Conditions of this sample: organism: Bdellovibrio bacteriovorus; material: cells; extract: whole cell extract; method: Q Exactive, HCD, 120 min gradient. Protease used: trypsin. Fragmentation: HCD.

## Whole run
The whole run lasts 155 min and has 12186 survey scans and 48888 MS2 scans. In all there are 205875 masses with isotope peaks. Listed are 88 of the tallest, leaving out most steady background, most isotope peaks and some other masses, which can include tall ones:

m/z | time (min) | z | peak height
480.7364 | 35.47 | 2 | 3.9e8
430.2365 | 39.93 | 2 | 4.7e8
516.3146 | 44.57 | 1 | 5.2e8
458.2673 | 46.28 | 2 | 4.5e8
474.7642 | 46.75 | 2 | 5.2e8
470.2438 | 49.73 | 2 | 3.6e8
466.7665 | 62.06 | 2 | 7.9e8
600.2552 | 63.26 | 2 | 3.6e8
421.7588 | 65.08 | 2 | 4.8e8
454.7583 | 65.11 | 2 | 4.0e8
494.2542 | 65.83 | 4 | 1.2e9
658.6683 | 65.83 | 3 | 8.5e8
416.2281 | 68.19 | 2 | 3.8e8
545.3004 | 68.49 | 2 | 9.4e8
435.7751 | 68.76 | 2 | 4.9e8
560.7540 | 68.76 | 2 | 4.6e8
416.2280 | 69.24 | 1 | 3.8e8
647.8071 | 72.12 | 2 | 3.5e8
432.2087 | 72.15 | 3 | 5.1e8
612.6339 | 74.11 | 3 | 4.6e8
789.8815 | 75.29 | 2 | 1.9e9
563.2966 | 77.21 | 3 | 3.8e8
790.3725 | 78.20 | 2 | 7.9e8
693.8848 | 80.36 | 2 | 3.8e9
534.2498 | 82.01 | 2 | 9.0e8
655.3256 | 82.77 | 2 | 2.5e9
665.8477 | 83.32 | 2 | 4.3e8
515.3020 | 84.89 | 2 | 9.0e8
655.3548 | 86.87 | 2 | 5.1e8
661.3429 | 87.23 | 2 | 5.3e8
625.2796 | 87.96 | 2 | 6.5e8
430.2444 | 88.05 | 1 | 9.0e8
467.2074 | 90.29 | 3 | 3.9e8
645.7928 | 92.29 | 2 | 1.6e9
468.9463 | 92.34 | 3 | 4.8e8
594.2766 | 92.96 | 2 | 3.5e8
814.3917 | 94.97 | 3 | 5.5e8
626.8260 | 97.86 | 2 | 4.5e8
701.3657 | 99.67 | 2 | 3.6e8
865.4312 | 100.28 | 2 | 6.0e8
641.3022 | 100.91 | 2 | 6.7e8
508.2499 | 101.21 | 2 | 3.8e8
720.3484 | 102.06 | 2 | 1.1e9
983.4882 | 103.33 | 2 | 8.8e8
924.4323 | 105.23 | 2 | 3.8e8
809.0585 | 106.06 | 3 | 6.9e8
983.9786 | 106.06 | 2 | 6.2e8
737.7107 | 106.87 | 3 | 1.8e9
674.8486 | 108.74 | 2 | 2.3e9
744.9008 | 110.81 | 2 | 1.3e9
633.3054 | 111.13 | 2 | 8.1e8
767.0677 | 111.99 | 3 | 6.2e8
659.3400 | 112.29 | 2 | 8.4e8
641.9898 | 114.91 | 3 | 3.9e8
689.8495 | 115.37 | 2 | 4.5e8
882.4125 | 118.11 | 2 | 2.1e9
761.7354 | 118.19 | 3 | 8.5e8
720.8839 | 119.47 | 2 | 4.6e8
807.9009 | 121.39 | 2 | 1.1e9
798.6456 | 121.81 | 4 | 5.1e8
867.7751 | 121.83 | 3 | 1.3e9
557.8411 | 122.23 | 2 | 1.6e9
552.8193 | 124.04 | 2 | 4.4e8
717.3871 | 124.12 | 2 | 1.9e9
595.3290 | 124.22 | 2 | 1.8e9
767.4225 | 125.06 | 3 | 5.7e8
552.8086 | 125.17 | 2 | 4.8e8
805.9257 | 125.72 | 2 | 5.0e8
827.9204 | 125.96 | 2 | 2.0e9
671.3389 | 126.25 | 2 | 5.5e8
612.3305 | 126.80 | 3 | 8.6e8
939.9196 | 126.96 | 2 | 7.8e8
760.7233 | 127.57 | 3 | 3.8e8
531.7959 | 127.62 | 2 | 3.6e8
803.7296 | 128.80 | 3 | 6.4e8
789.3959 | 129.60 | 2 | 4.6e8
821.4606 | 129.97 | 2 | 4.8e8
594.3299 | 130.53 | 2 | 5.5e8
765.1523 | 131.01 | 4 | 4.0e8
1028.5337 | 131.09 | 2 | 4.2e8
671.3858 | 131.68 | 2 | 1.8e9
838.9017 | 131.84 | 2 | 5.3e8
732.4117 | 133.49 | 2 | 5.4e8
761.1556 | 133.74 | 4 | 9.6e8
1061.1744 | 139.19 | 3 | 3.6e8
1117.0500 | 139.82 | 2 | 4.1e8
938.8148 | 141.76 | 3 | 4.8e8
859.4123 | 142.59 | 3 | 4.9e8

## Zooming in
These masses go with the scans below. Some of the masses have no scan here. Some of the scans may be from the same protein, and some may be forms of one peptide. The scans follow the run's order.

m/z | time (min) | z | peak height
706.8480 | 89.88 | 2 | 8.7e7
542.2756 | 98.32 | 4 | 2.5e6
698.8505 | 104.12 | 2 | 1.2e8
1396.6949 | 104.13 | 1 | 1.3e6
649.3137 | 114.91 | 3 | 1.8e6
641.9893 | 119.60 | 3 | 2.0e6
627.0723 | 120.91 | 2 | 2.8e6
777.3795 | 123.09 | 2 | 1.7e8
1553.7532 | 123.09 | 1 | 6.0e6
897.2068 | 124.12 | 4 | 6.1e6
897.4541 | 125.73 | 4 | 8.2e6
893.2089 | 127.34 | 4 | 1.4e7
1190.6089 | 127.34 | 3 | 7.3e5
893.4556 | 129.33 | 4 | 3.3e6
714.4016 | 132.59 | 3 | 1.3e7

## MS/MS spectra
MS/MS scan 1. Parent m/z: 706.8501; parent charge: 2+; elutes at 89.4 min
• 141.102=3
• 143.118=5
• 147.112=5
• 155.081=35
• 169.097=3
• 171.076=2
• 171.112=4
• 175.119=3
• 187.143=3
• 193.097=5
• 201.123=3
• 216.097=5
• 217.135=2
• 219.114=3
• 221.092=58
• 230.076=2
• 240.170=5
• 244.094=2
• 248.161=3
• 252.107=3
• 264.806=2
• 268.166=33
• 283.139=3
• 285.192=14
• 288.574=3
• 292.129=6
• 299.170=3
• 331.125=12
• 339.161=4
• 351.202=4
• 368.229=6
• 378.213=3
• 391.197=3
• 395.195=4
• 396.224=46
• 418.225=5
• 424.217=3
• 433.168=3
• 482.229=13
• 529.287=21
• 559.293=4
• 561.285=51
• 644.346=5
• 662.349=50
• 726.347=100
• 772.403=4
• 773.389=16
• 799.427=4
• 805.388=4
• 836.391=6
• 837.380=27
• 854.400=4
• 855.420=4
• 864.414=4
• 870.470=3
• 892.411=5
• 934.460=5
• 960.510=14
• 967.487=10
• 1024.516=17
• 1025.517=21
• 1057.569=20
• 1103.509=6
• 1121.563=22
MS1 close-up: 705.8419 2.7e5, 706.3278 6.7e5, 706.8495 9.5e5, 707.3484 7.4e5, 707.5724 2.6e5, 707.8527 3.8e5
Peak identities: y1 at 147.112; y2 at 248.161; y3 at 395.195; y4 at 482.229; y6 at 726.347; y7 at 854.400; y8 at 967.487; y9 at 1024.516; y10 at 1121.563; y10^2 at 561.285; b2 at 221.092; b3 at 292.129; y4-CH4SO at 418.225; y6-CH4SO at 662.349; y7-H2O at 836.391; y7-NH3 at 837.380; y9-CH4SO at 960.510; y10-CH4SO at 1057.569; y10-CH4SO^2 at 529.287; a2 at 193.097; internal-AP-CO at 141.102; internal-GL-CO at 143.118; internal-PG at 155.081; internal-AP at 169.097; internal-GL at 171.112; internal-PGL at 268.166; internal-GAPG at 283.139; internal-GLQ at 299.170; internal-PGLQ at 396.224; y9 isotope at 1025.517
Best match: YGAPGLQPFSM[Oxidation]TK - 99%
From: Copper-containing nitrite reductase (Bd2608, Q6MK08)

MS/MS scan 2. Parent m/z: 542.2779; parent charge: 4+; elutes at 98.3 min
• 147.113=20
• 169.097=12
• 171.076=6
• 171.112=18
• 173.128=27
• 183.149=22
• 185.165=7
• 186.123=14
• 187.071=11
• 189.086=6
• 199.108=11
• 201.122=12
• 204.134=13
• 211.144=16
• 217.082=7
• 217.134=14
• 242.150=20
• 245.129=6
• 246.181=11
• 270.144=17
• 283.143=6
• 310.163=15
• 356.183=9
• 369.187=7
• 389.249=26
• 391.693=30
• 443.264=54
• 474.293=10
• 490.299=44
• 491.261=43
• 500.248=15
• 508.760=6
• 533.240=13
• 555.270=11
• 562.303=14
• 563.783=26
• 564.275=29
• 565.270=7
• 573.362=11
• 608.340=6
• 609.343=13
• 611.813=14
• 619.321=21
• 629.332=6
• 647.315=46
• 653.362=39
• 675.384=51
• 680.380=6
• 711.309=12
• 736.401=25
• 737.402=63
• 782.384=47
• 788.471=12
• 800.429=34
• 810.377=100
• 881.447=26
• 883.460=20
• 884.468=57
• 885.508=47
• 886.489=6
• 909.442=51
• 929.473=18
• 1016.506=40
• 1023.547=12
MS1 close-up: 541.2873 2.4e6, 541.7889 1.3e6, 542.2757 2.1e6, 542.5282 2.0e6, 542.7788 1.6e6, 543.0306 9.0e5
Peak identities: y1 at 147.113; y2 at 204.134; y3 at 389.249; y4 at 490.299; y5 at 653.362; y6 at 800.429; y7 at 929.473; y8 at 1016.506; y8^2 at 508.760; y10^2 at 629.332; b4 at 500.248; b5 at 647.315; b6 at 810.377; b7 at 909.442; b10^2 at 619.321; y2-H2O at 186.123; y9-H2O^2 at 563.783; y9-NH3^2 at 564.275; a6 at 782.384; a7 at 881.447
Best match: VDREFYVLQSEFYTK[Carbamidomethyl]GK - 85%
From: Copper-containing nitrite reductase (Bd2608, Q6MK08)

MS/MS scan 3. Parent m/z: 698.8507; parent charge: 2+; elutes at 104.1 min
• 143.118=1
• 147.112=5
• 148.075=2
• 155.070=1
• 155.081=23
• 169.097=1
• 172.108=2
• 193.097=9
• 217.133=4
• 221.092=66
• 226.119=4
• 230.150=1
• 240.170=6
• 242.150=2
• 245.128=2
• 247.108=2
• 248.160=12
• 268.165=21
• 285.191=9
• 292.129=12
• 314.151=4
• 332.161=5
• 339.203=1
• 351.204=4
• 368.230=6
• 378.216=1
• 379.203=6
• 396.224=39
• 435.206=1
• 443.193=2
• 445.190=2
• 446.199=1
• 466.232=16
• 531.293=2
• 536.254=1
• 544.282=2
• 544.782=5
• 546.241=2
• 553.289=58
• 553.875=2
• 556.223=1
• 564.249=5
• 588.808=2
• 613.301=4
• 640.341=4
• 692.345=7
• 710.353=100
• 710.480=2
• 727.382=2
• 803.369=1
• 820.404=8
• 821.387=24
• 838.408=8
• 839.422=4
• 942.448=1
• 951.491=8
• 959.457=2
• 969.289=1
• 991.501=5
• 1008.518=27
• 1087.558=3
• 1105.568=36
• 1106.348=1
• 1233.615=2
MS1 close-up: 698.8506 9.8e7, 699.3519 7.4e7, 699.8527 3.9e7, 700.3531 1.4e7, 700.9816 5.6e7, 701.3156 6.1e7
Against scan 1, the neutral mass is about 16.00 Da lighter. Shared peaks include that scan's b2, b3, y1 and y2. Shifted by that mass: that scan's y3 to 379.203, y4 to 466.232, y6 to 710.353, y7 to 838.408, y8 to 951.491.
Peak identities: y1 at 147.112; y2 at 248.160; y3 at 379.203; y4 at 466.232; y5 at 613.301; y6 at 710.353; y7 at 838.408; y8 at 951.491; y9 at 1008.518; y10 at 1105.568; y10^2 at 553.289; y11^2 at 588.808; b2 at 221.092; b3 at 292.129; b5 at 446.199; y2-H2O at 230.150; y6-H2O at 692.345; y7-H2O at 820.404; y7-NH3 at 821.387; y10-H2O at 1087.558; y10-H2O^2 at 544.282; a2 at 193.097; internal-PG at 155.081; internal-AP at 169.097; internal-PF-CO at 217.133; internal-QP at 226.119; internal-LQ at 242.150; internal-PF at 245.128; internal-PGL at 268.165; internal-PFS-H2O at 314.151; internal-PFS at 332.161; internal-LQP at 339.203; internal-PGLQ at 396.224; internal-PFSMT at 564.249; internal-PGLQPF at 640.341
Best match: YGAPGLQPFSMTK - 99%
From: Copper-containing nitrite reductase (Bd2608, Q6MK08)

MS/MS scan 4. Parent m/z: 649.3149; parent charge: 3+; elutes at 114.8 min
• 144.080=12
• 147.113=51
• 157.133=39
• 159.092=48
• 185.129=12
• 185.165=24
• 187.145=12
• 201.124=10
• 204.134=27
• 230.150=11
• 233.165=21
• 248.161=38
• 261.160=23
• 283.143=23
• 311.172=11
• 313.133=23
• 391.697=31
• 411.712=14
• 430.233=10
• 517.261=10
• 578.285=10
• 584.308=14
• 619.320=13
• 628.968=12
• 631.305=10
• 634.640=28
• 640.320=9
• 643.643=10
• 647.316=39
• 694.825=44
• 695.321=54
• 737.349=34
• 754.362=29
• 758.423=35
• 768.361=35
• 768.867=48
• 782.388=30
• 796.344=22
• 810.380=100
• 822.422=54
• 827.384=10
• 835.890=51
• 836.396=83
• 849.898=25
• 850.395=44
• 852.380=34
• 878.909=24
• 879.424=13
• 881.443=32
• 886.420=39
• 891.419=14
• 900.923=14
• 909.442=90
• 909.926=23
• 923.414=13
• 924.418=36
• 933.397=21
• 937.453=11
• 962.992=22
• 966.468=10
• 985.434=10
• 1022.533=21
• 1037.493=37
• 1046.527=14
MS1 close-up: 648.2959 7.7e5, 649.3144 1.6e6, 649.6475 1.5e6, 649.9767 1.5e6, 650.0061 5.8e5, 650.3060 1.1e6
Compared with scan 2, the neutral mass is about 220.16 Da lighter. The peaks in common include scan 2's b5, b6, b7, b10^2 and y1. Shifted by that mass: that scan's y8 to 796.344 (y6 here).
Peak identities: y1 at 147.113; y2 at 248.161; y6 at 796.344; y7 at 924.418; y8 at 1037.493; b5 at 647.316; b6 at 810.380; b7 at 909.442; b8 at 1022.533; b10^2 at 619.320; b11^2 at 694.825; b12^2 at 768.361; b13^2 at 849.898; y2-H2O at 230.150; a6 at 782.388; prec-NH3^3 at 643.643; b11^2 isotope at 695.321; b12^2 isotope at 768.867; b13^2 isotope at 850.395
Best match: VDREFYVLQSEFYTK with a sodium ion in place of a proton (+21.982 Da); the site is not settled - 90%
From: Copper-containing nitrite reductase (Bd2608, Q6MK08)

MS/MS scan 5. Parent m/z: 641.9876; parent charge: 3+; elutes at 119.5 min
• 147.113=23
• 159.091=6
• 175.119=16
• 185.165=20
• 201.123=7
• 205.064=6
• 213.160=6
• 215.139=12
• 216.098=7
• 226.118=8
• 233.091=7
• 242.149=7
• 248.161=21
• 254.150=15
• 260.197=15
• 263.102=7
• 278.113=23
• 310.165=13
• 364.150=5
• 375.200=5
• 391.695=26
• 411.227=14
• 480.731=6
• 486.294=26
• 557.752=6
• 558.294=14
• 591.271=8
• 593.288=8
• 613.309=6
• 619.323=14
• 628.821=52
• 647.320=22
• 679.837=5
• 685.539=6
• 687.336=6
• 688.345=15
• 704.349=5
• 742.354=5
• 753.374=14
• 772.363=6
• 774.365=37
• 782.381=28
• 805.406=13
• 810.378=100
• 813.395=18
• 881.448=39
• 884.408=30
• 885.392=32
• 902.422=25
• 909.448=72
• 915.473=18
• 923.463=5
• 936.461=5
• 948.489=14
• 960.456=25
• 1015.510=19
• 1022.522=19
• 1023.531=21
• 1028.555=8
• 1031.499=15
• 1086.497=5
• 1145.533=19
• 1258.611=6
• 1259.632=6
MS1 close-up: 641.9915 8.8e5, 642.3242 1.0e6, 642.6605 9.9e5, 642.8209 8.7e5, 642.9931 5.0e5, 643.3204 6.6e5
Relative to scan 4, the neutral mass is about 21.98 Da lighter. Shared peaks include scan 4's b5, b6, b7, b8, b10^2, y1 and y2. Shifted by that mass: that scan's y6 to 774.365, y7 to 902.422, y8 to 1015.510.
Peak identities: y1 at 147.113; y2 at 248.161; y3 at 411.227; y4 at 558.294; y5 at 687.336; y6 at 774.365; y7 at 902.422; y8 at 1015.510; b5 at 647.320; b6 at 810.378; b7 at 909.448; b8 at 1022.522; b10^2 at 619.323; y7-H2O at 884.408; y7-NH3 at 885.392; y10-H2O at 1259.632; y11-NH3^2 at 704.349; a6 at 782.381; a7 at 881.448; internal-VL-CO at 185.165; internal-VL at 213.160; internal-QS at 216.098; internal-LQ at 242.149; internal-SEF at 364.150; b8 isotope at 1023.531
Best match: VDREFYVLQSEFYTK - 99%
From: Copper-containing nitrite reductase (Bd2608, Q6MK08)

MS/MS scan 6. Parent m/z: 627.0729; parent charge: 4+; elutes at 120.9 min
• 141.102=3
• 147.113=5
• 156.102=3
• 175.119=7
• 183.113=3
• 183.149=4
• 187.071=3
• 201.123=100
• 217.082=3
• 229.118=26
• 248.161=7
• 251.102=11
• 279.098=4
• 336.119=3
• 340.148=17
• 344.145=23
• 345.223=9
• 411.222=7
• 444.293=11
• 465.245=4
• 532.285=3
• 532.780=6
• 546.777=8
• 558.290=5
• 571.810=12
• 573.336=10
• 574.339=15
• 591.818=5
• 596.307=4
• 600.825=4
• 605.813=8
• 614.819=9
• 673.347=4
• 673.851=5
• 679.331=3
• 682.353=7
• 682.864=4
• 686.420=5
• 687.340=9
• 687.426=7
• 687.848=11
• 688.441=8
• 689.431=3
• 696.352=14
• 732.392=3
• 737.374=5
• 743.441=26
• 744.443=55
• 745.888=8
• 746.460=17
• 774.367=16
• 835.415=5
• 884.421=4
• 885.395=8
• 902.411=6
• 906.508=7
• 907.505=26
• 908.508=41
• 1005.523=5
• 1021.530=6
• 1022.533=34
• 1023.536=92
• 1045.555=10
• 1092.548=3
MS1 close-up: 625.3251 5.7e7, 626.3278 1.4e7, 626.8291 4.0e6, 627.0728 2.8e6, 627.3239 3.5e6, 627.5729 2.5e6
Against scan 5, this peptide measures about 581.32 Da heavier. Recurring here: that scan's y1, y2, y3, y4, y5 and y6.
Peak identities: y1 at 147.113; y2 at 248.161; y3 at 411.222; y4 at 558.290; y5 at 687.340; y6 at 774.367; b2 at 187.071; b10^2 at 614.819; b11^2 at 696.352; b12^2 at 745.888; y7-H2O at 884.421; y7-NH3 at 885.395; b9-H2O^2 at 532.285; b10-H2O^2 at 605.813; b12-NH3^2 at 737.374
Best match: EGLPK[Carbamidomethyl]VDREFYVLQSEFYTK - 65%
From: Copper-containing nitrite reductase (Bd2608, Q6MK08), if the peptide is right

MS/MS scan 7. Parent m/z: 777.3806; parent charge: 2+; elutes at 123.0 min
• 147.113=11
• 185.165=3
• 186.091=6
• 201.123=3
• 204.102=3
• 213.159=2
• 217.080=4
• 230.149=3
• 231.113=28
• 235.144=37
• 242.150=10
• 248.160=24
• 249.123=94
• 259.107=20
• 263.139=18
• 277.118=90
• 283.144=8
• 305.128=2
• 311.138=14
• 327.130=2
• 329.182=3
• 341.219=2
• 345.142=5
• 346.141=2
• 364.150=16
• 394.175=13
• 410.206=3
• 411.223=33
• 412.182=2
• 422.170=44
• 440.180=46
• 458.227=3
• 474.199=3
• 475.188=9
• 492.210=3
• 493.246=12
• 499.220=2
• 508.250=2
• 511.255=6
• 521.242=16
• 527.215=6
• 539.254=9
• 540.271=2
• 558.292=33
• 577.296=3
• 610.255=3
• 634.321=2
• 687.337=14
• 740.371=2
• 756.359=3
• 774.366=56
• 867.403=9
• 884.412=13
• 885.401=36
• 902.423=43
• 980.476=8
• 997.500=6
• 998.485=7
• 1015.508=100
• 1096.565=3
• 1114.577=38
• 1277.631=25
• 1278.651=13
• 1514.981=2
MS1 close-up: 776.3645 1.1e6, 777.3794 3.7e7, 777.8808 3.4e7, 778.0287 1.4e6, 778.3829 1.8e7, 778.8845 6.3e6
Compared with scan 5, the neutral mass is about 370.19 Da lighter. The peaks in common include that scan's y1, y2, y3, y4, y5, y6, y7 and y8. Shifted by that mass: scan 5's b5 to 277.118 (b2 here), b6 to 440.180 (b3 here), b7 to 539.254 (b4 here).
Peak identities: y1 at 147.113; y2 at 248.160; y3 at 411.223; y4 at 558.292; y5 at 687.337; y6 at 774.366; y7 at 902.423; y8 at 1015.508; y9 at 1114.577; y10 at 1277.631; b2 at 277.118; b3 at 440.180; b4 at 539.254; y2-H2O at 230.149; y6-H2O at 756.359; y7-H2O at 884.412; y7-NH3 at 885.401; y8-H2O at 997.500; y8-NH3 at 998.485; y9-H2O at 1096.565; b2-H2O at 259.107; b3-H2O at 422.170; b4-H2O at 521.242; b5-H2O at 634.321; a2 at 249.123; a3 at 412.182; a4 at 511.255; internal-VL-CO at 185.165; internal-VL at 213.159; internal-SE at 217.080; internal-YV-CO at 235.144; internal-LQ at 242.150; internal-YV at 263.139; internal-FY-CO at 283.144; internal-FY at 311.138; internal-QSE-H2O at 327.130; internal-LQS at 329.182; internal-VLQ at 341.219; internal-QSE at 345.142; internal-SEF-H2O at 346.141; internal-SEF at 364.150; internal-FYV at 410.206; internal-LQSE at 458.227; internal-QSEF at 492.210; internal-SEFY at 527.215
Best match: EFYVLQSEFYTK - 99%
From: Copper-containing nitrite reductase (Bd2608, Q6MK08)

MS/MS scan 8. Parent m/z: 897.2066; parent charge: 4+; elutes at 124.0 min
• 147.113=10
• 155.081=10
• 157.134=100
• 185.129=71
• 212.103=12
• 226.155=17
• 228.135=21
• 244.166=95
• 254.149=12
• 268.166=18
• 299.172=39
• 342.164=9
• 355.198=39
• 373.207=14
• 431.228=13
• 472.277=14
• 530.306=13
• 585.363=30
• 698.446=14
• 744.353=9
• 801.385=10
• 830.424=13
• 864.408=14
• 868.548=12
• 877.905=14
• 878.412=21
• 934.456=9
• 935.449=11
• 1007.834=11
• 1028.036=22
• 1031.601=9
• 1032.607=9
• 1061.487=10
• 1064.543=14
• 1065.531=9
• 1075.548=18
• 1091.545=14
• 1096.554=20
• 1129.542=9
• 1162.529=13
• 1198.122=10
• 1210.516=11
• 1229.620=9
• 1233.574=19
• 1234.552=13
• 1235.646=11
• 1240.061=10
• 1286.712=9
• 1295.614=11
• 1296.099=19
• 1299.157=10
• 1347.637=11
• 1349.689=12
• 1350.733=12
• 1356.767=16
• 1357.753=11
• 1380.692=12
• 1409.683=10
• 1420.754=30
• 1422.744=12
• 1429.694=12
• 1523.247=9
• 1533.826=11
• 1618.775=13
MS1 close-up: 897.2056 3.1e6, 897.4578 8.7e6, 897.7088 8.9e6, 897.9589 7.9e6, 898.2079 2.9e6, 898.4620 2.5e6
Peak identities: y1 at 147.113; y2 at 244.166; y3 at 373.207; y4 at 472.277; y5 at 585.363; y6 at 698.446; y8 at 868.548; y13 at 1420.754; y14 at 1533.826; y19^2 at 1028.036; y23^2 at 1229.620; y30^3 at 1096.554; b2 at 185.129; b3 at 299.172; y2-H2O at 226.155; y3-H2O at 355.198; a2 at 157.134; internal-PG at 155.081; internal-NP at 212.103; internal-LN at 228.135; internal-PVG at 254.149; internal-PGL at 268.166; internal-PGLY at 431.228
Best match: ALNPGLYVYHC[Carbamidomethyl]ATAPVGMHIANGM[Oxidation]YGLILVEPK - 95%
From: Copper-containing nitrite reductase (Bd2608, Q6MK08)

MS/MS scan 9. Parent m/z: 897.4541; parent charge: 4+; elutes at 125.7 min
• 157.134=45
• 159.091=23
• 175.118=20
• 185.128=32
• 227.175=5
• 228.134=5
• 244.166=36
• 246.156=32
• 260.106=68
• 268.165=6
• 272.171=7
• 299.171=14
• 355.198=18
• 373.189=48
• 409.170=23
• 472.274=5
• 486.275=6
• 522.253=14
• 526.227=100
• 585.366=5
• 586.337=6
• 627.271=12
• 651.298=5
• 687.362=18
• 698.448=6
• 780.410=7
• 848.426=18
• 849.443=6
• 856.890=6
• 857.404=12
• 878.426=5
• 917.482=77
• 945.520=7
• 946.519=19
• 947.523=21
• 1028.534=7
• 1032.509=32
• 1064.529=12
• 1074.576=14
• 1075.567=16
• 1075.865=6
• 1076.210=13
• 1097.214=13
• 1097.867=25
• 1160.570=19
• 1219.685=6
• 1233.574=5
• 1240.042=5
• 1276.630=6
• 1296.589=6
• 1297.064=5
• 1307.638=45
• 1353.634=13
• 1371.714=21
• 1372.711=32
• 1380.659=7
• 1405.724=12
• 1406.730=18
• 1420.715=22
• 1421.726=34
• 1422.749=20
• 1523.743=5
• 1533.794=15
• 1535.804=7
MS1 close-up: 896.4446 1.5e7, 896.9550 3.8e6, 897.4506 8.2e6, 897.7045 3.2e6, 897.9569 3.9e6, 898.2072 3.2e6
Peak identities: y2 at 244.166; y4 at 472.274; y5 at 585.366; y6 at 698.448; y11 at 1219.685; y13 at 1405.724; y19^2 at 1028.534; y29^3 at 1064.529; b2 at 185.128; b3 at 299.171; y3-H2O at 355.198; y26-H2O^2 at 1420.715; a2 at 157.134; y13 isotope at 1406.730
Best match: ALNPGLYVYHC[Carbamidomethyl]ATAPVGM[Oxidation]HIAN[Deamidated]GMYGLILVEPK - 45%; else ALNPGLYVYHC[Carbamidomethyl]ATAPVGMHIAN[Deamidated]GM[Oxidation]YGLILVEPK - 40%
From: Copper-containing nitrite reductase (Bd2608, Q6MK08)

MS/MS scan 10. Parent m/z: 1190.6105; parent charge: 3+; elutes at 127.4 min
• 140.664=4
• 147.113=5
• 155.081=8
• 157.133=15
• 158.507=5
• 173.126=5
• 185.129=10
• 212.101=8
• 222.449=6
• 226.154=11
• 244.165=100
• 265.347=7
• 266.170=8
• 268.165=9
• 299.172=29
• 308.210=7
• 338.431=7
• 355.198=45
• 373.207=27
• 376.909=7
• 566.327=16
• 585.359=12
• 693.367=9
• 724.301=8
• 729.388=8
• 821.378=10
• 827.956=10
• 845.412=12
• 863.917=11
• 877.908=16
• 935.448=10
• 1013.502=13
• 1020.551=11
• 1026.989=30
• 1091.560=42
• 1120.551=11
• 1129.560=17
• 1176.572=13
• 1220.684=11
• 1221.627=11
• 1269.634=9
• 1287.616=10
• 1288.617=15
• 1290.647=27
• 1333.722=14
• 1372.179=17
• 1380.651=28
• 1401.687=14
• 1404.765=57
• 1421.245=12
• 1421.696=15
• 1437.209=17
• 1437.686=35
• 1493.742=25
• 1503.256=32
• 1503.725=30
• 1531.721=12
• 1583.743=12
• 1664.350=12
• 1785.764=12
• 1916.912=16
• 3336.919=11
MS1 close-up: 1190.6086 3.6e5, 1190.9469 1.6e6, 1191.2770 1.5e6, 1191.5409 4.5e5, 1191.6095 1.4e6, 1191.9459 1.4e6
Against scan 8, this peptide measures about 15.99 Da lighter. Recurring here: that scan's b2, b3, y1, y2, y3 and y5. Moved by the same mass, divided by the ion's charge: that scan's y13 to 1404.765, y23^2 to 1221.627.
Peak identities: y1 at 147.113; y2 at 244.165; y3 at 373.207; y5 at 585.359; y12 at 1333.722; y13 at 1404.765; y15^2 at 827.956; y23^2 at 1221.627; b2 at 185.129; b3 at 299.172; b6 at 566.327; b7 at 729.388; b11 at 1288.617; b14 at 1531.721; b19^2 at 1026.989; y2-H2O at 226.154; y3-H2O at 355.198; y27-H2O^2 at 1493.742; a2 at 157.133; internal-PG at 155.081; internal-NP at 212.101; internal-PGL at 268.165
Best match: ALNPGLYVYHC[Carbamidomethyl]ATAPVGMHIANGMYGLILVEPK - 90%
From: Copper-containing nitrite reductase (Bd2608, Q6MK08)

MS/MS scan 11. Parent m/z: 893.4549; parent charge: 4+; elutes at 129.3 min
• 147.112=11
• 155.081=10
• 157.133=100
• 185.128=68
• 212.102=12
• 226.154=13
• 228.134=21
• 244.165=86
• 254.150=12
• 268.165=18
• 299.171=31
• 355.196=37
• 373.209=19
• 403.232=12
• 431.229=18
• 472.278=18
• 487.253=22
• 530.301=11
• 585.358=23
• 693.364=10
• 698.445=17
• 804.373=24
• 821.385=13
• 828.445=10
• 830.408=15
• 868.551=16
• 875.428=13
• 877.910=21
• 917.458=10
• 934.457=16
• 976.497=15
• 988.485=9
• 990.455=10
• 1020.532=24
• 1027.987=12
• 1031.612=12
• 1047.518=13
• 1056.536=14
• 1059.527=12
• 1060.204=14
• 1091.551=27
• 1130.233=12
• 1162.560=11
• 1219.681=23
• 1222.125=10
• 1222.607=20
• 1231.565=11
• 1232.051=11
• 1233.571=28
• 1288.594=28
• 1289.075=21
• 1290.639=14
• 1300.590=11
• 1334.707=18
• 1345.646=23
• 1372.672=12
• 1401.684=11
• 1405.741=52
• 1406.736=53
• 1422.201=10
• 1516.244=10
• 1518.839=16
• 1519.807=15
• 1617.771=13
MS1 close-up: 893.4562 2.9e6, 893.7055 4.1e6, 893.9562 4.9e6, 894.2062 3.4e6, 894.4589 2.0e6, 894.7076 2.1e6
Against scan 10, the neutral mass is about 0.98 Da heavier. The peaks in common include that scan's b2, b3, b11, y1, y2, y3 and y5. Shifted by that mass, divided by the ion's charge: scan 10's y12 to 1334.707, y13 to 1405.741, y23^2 to 1222.125.
Peak identities: y1 at 147.112; y2 at 244.165; y3 at 373.209; y4 at 472.278; y5 at 585.358; y6 at 698.445; y8 at 868.551; y9 at 1031.612; y11 at 1219.681; y12 at 1334.707; y13 at 1405.741; y14 at 1518.839; y19^2 at 1020.532; y23^2 at 1222.125; y24^2 at 1290.639; y30^3 at 1091.551; b2 at 185.128; b3 at 299.171; b11 at 1288.594; y2-H2O at 226.154; y3-H2O at 355.196; a2 at 157.133; internal-PG at 155.081; internal-NP at 212.102; internal-LN at 228.134; internal-PVG at 254.150; internal-PGL at 268.165; internal-PGLY at 431.229; internal-PGLYV at 530.301; internal-PGLYVY at 693.364; y13 isotope at 1406.736
Best match: ALNPGLYVYHC[Carbamidomethyl]ATAPVGMHIAN[Deamidated]GMYGLILVEPK - 98%
From: Copper-containing nitrite reductase (Bd2608, Q6MK08)

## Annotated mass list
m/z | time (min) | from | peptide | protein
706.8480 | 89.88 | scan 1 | YGAPGLQPFSM[Oxidation]TK | Copper-containing nitrite reductase (Q6MK08)
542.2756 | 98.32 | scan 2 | VDREFYVLQSEFYTK[Carbamidomethyl]GK | Copper-containing nitrite reductase (Q6MK08)
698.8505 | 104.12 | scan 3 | YGAPGLQPFSMTK | Copper-containing nitrite reductase (Q6MK08)
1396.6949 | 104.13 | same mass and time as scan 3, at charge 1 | YGAPGLQPFSMTK | Copper-containing nitrite reductase (Q6MK08)
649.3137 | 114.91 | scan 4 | VDREFYVLQSEFYTK and a sodium ion in place of a proton (+21.982 Da), position not fixed by the fragments | Copper-containing nitrite reductase (Q6MK08)
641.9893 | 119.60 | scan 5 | VDREFYVLQSEFYTK | Copper-containing nitrite reductase (Q6MK08)
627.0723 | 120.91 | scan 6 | EGLPK[Carbamidomethyl]VDREFYVLQSEFYTK (uncertain) | Copper-containing nitrite reductase (Q6MK08), if the peptide is right
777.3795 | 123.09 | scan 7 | EFYVLQSEFYTK | Copper-containing nitrite reductase (Q6MK08)
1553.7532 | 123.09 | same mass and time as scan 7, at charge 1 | EFYVLQSEFYTK | Copper-containing nitrite reductase (Q6MK08)
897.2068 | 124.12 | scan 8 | ALNPGLYVYHC[Carbamidomethyl]ATAPVGMHIANGM[Oxidation]YGLILVEPK | Copper-containing nitrite reductase (Q6MK08)
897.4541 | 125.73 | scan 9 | ALNPGLYVYHC[Carbamidomethyl]ATAPVGM[Oxidation]HIAN[Deamidated]GMYGLILVEPK (site uncertain) | Copper-containing nitrite reductase (Q6MK08)
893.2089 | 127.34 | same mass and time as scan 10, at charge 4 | ALNPGLYVYHC[Carbamidomethyl]ATAPVGMHIANGMYGLILVEPK | Copper-containing nitrite reductase (Q6MK08)
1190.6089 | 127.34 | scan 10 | ALNPGLYVYHC[Carbamidomethyl]ATAPVGMHIANGMYGLILVEPK | Copper-containing nitrite reductase (Q6MK08)
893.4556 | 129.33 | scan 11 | ALNPGLYVYHC[Carbamidomethyl]ATAPVGMHIAN[Deamidated]GMYGLILVEPK | Copper-containing nitrite reductase (Q6MK08)
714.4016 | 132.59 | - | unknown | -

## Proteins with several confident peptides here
- Scans 1, 2, 3, 4, 5, 7, 8, 9, 10 and 11: 5 peptides of Copper-containing nitrite reductase (Bd2608, Q6MK08). These scans cover residues 140-172 and 178-207 of its 471 residues. Scan 6 may belong here too.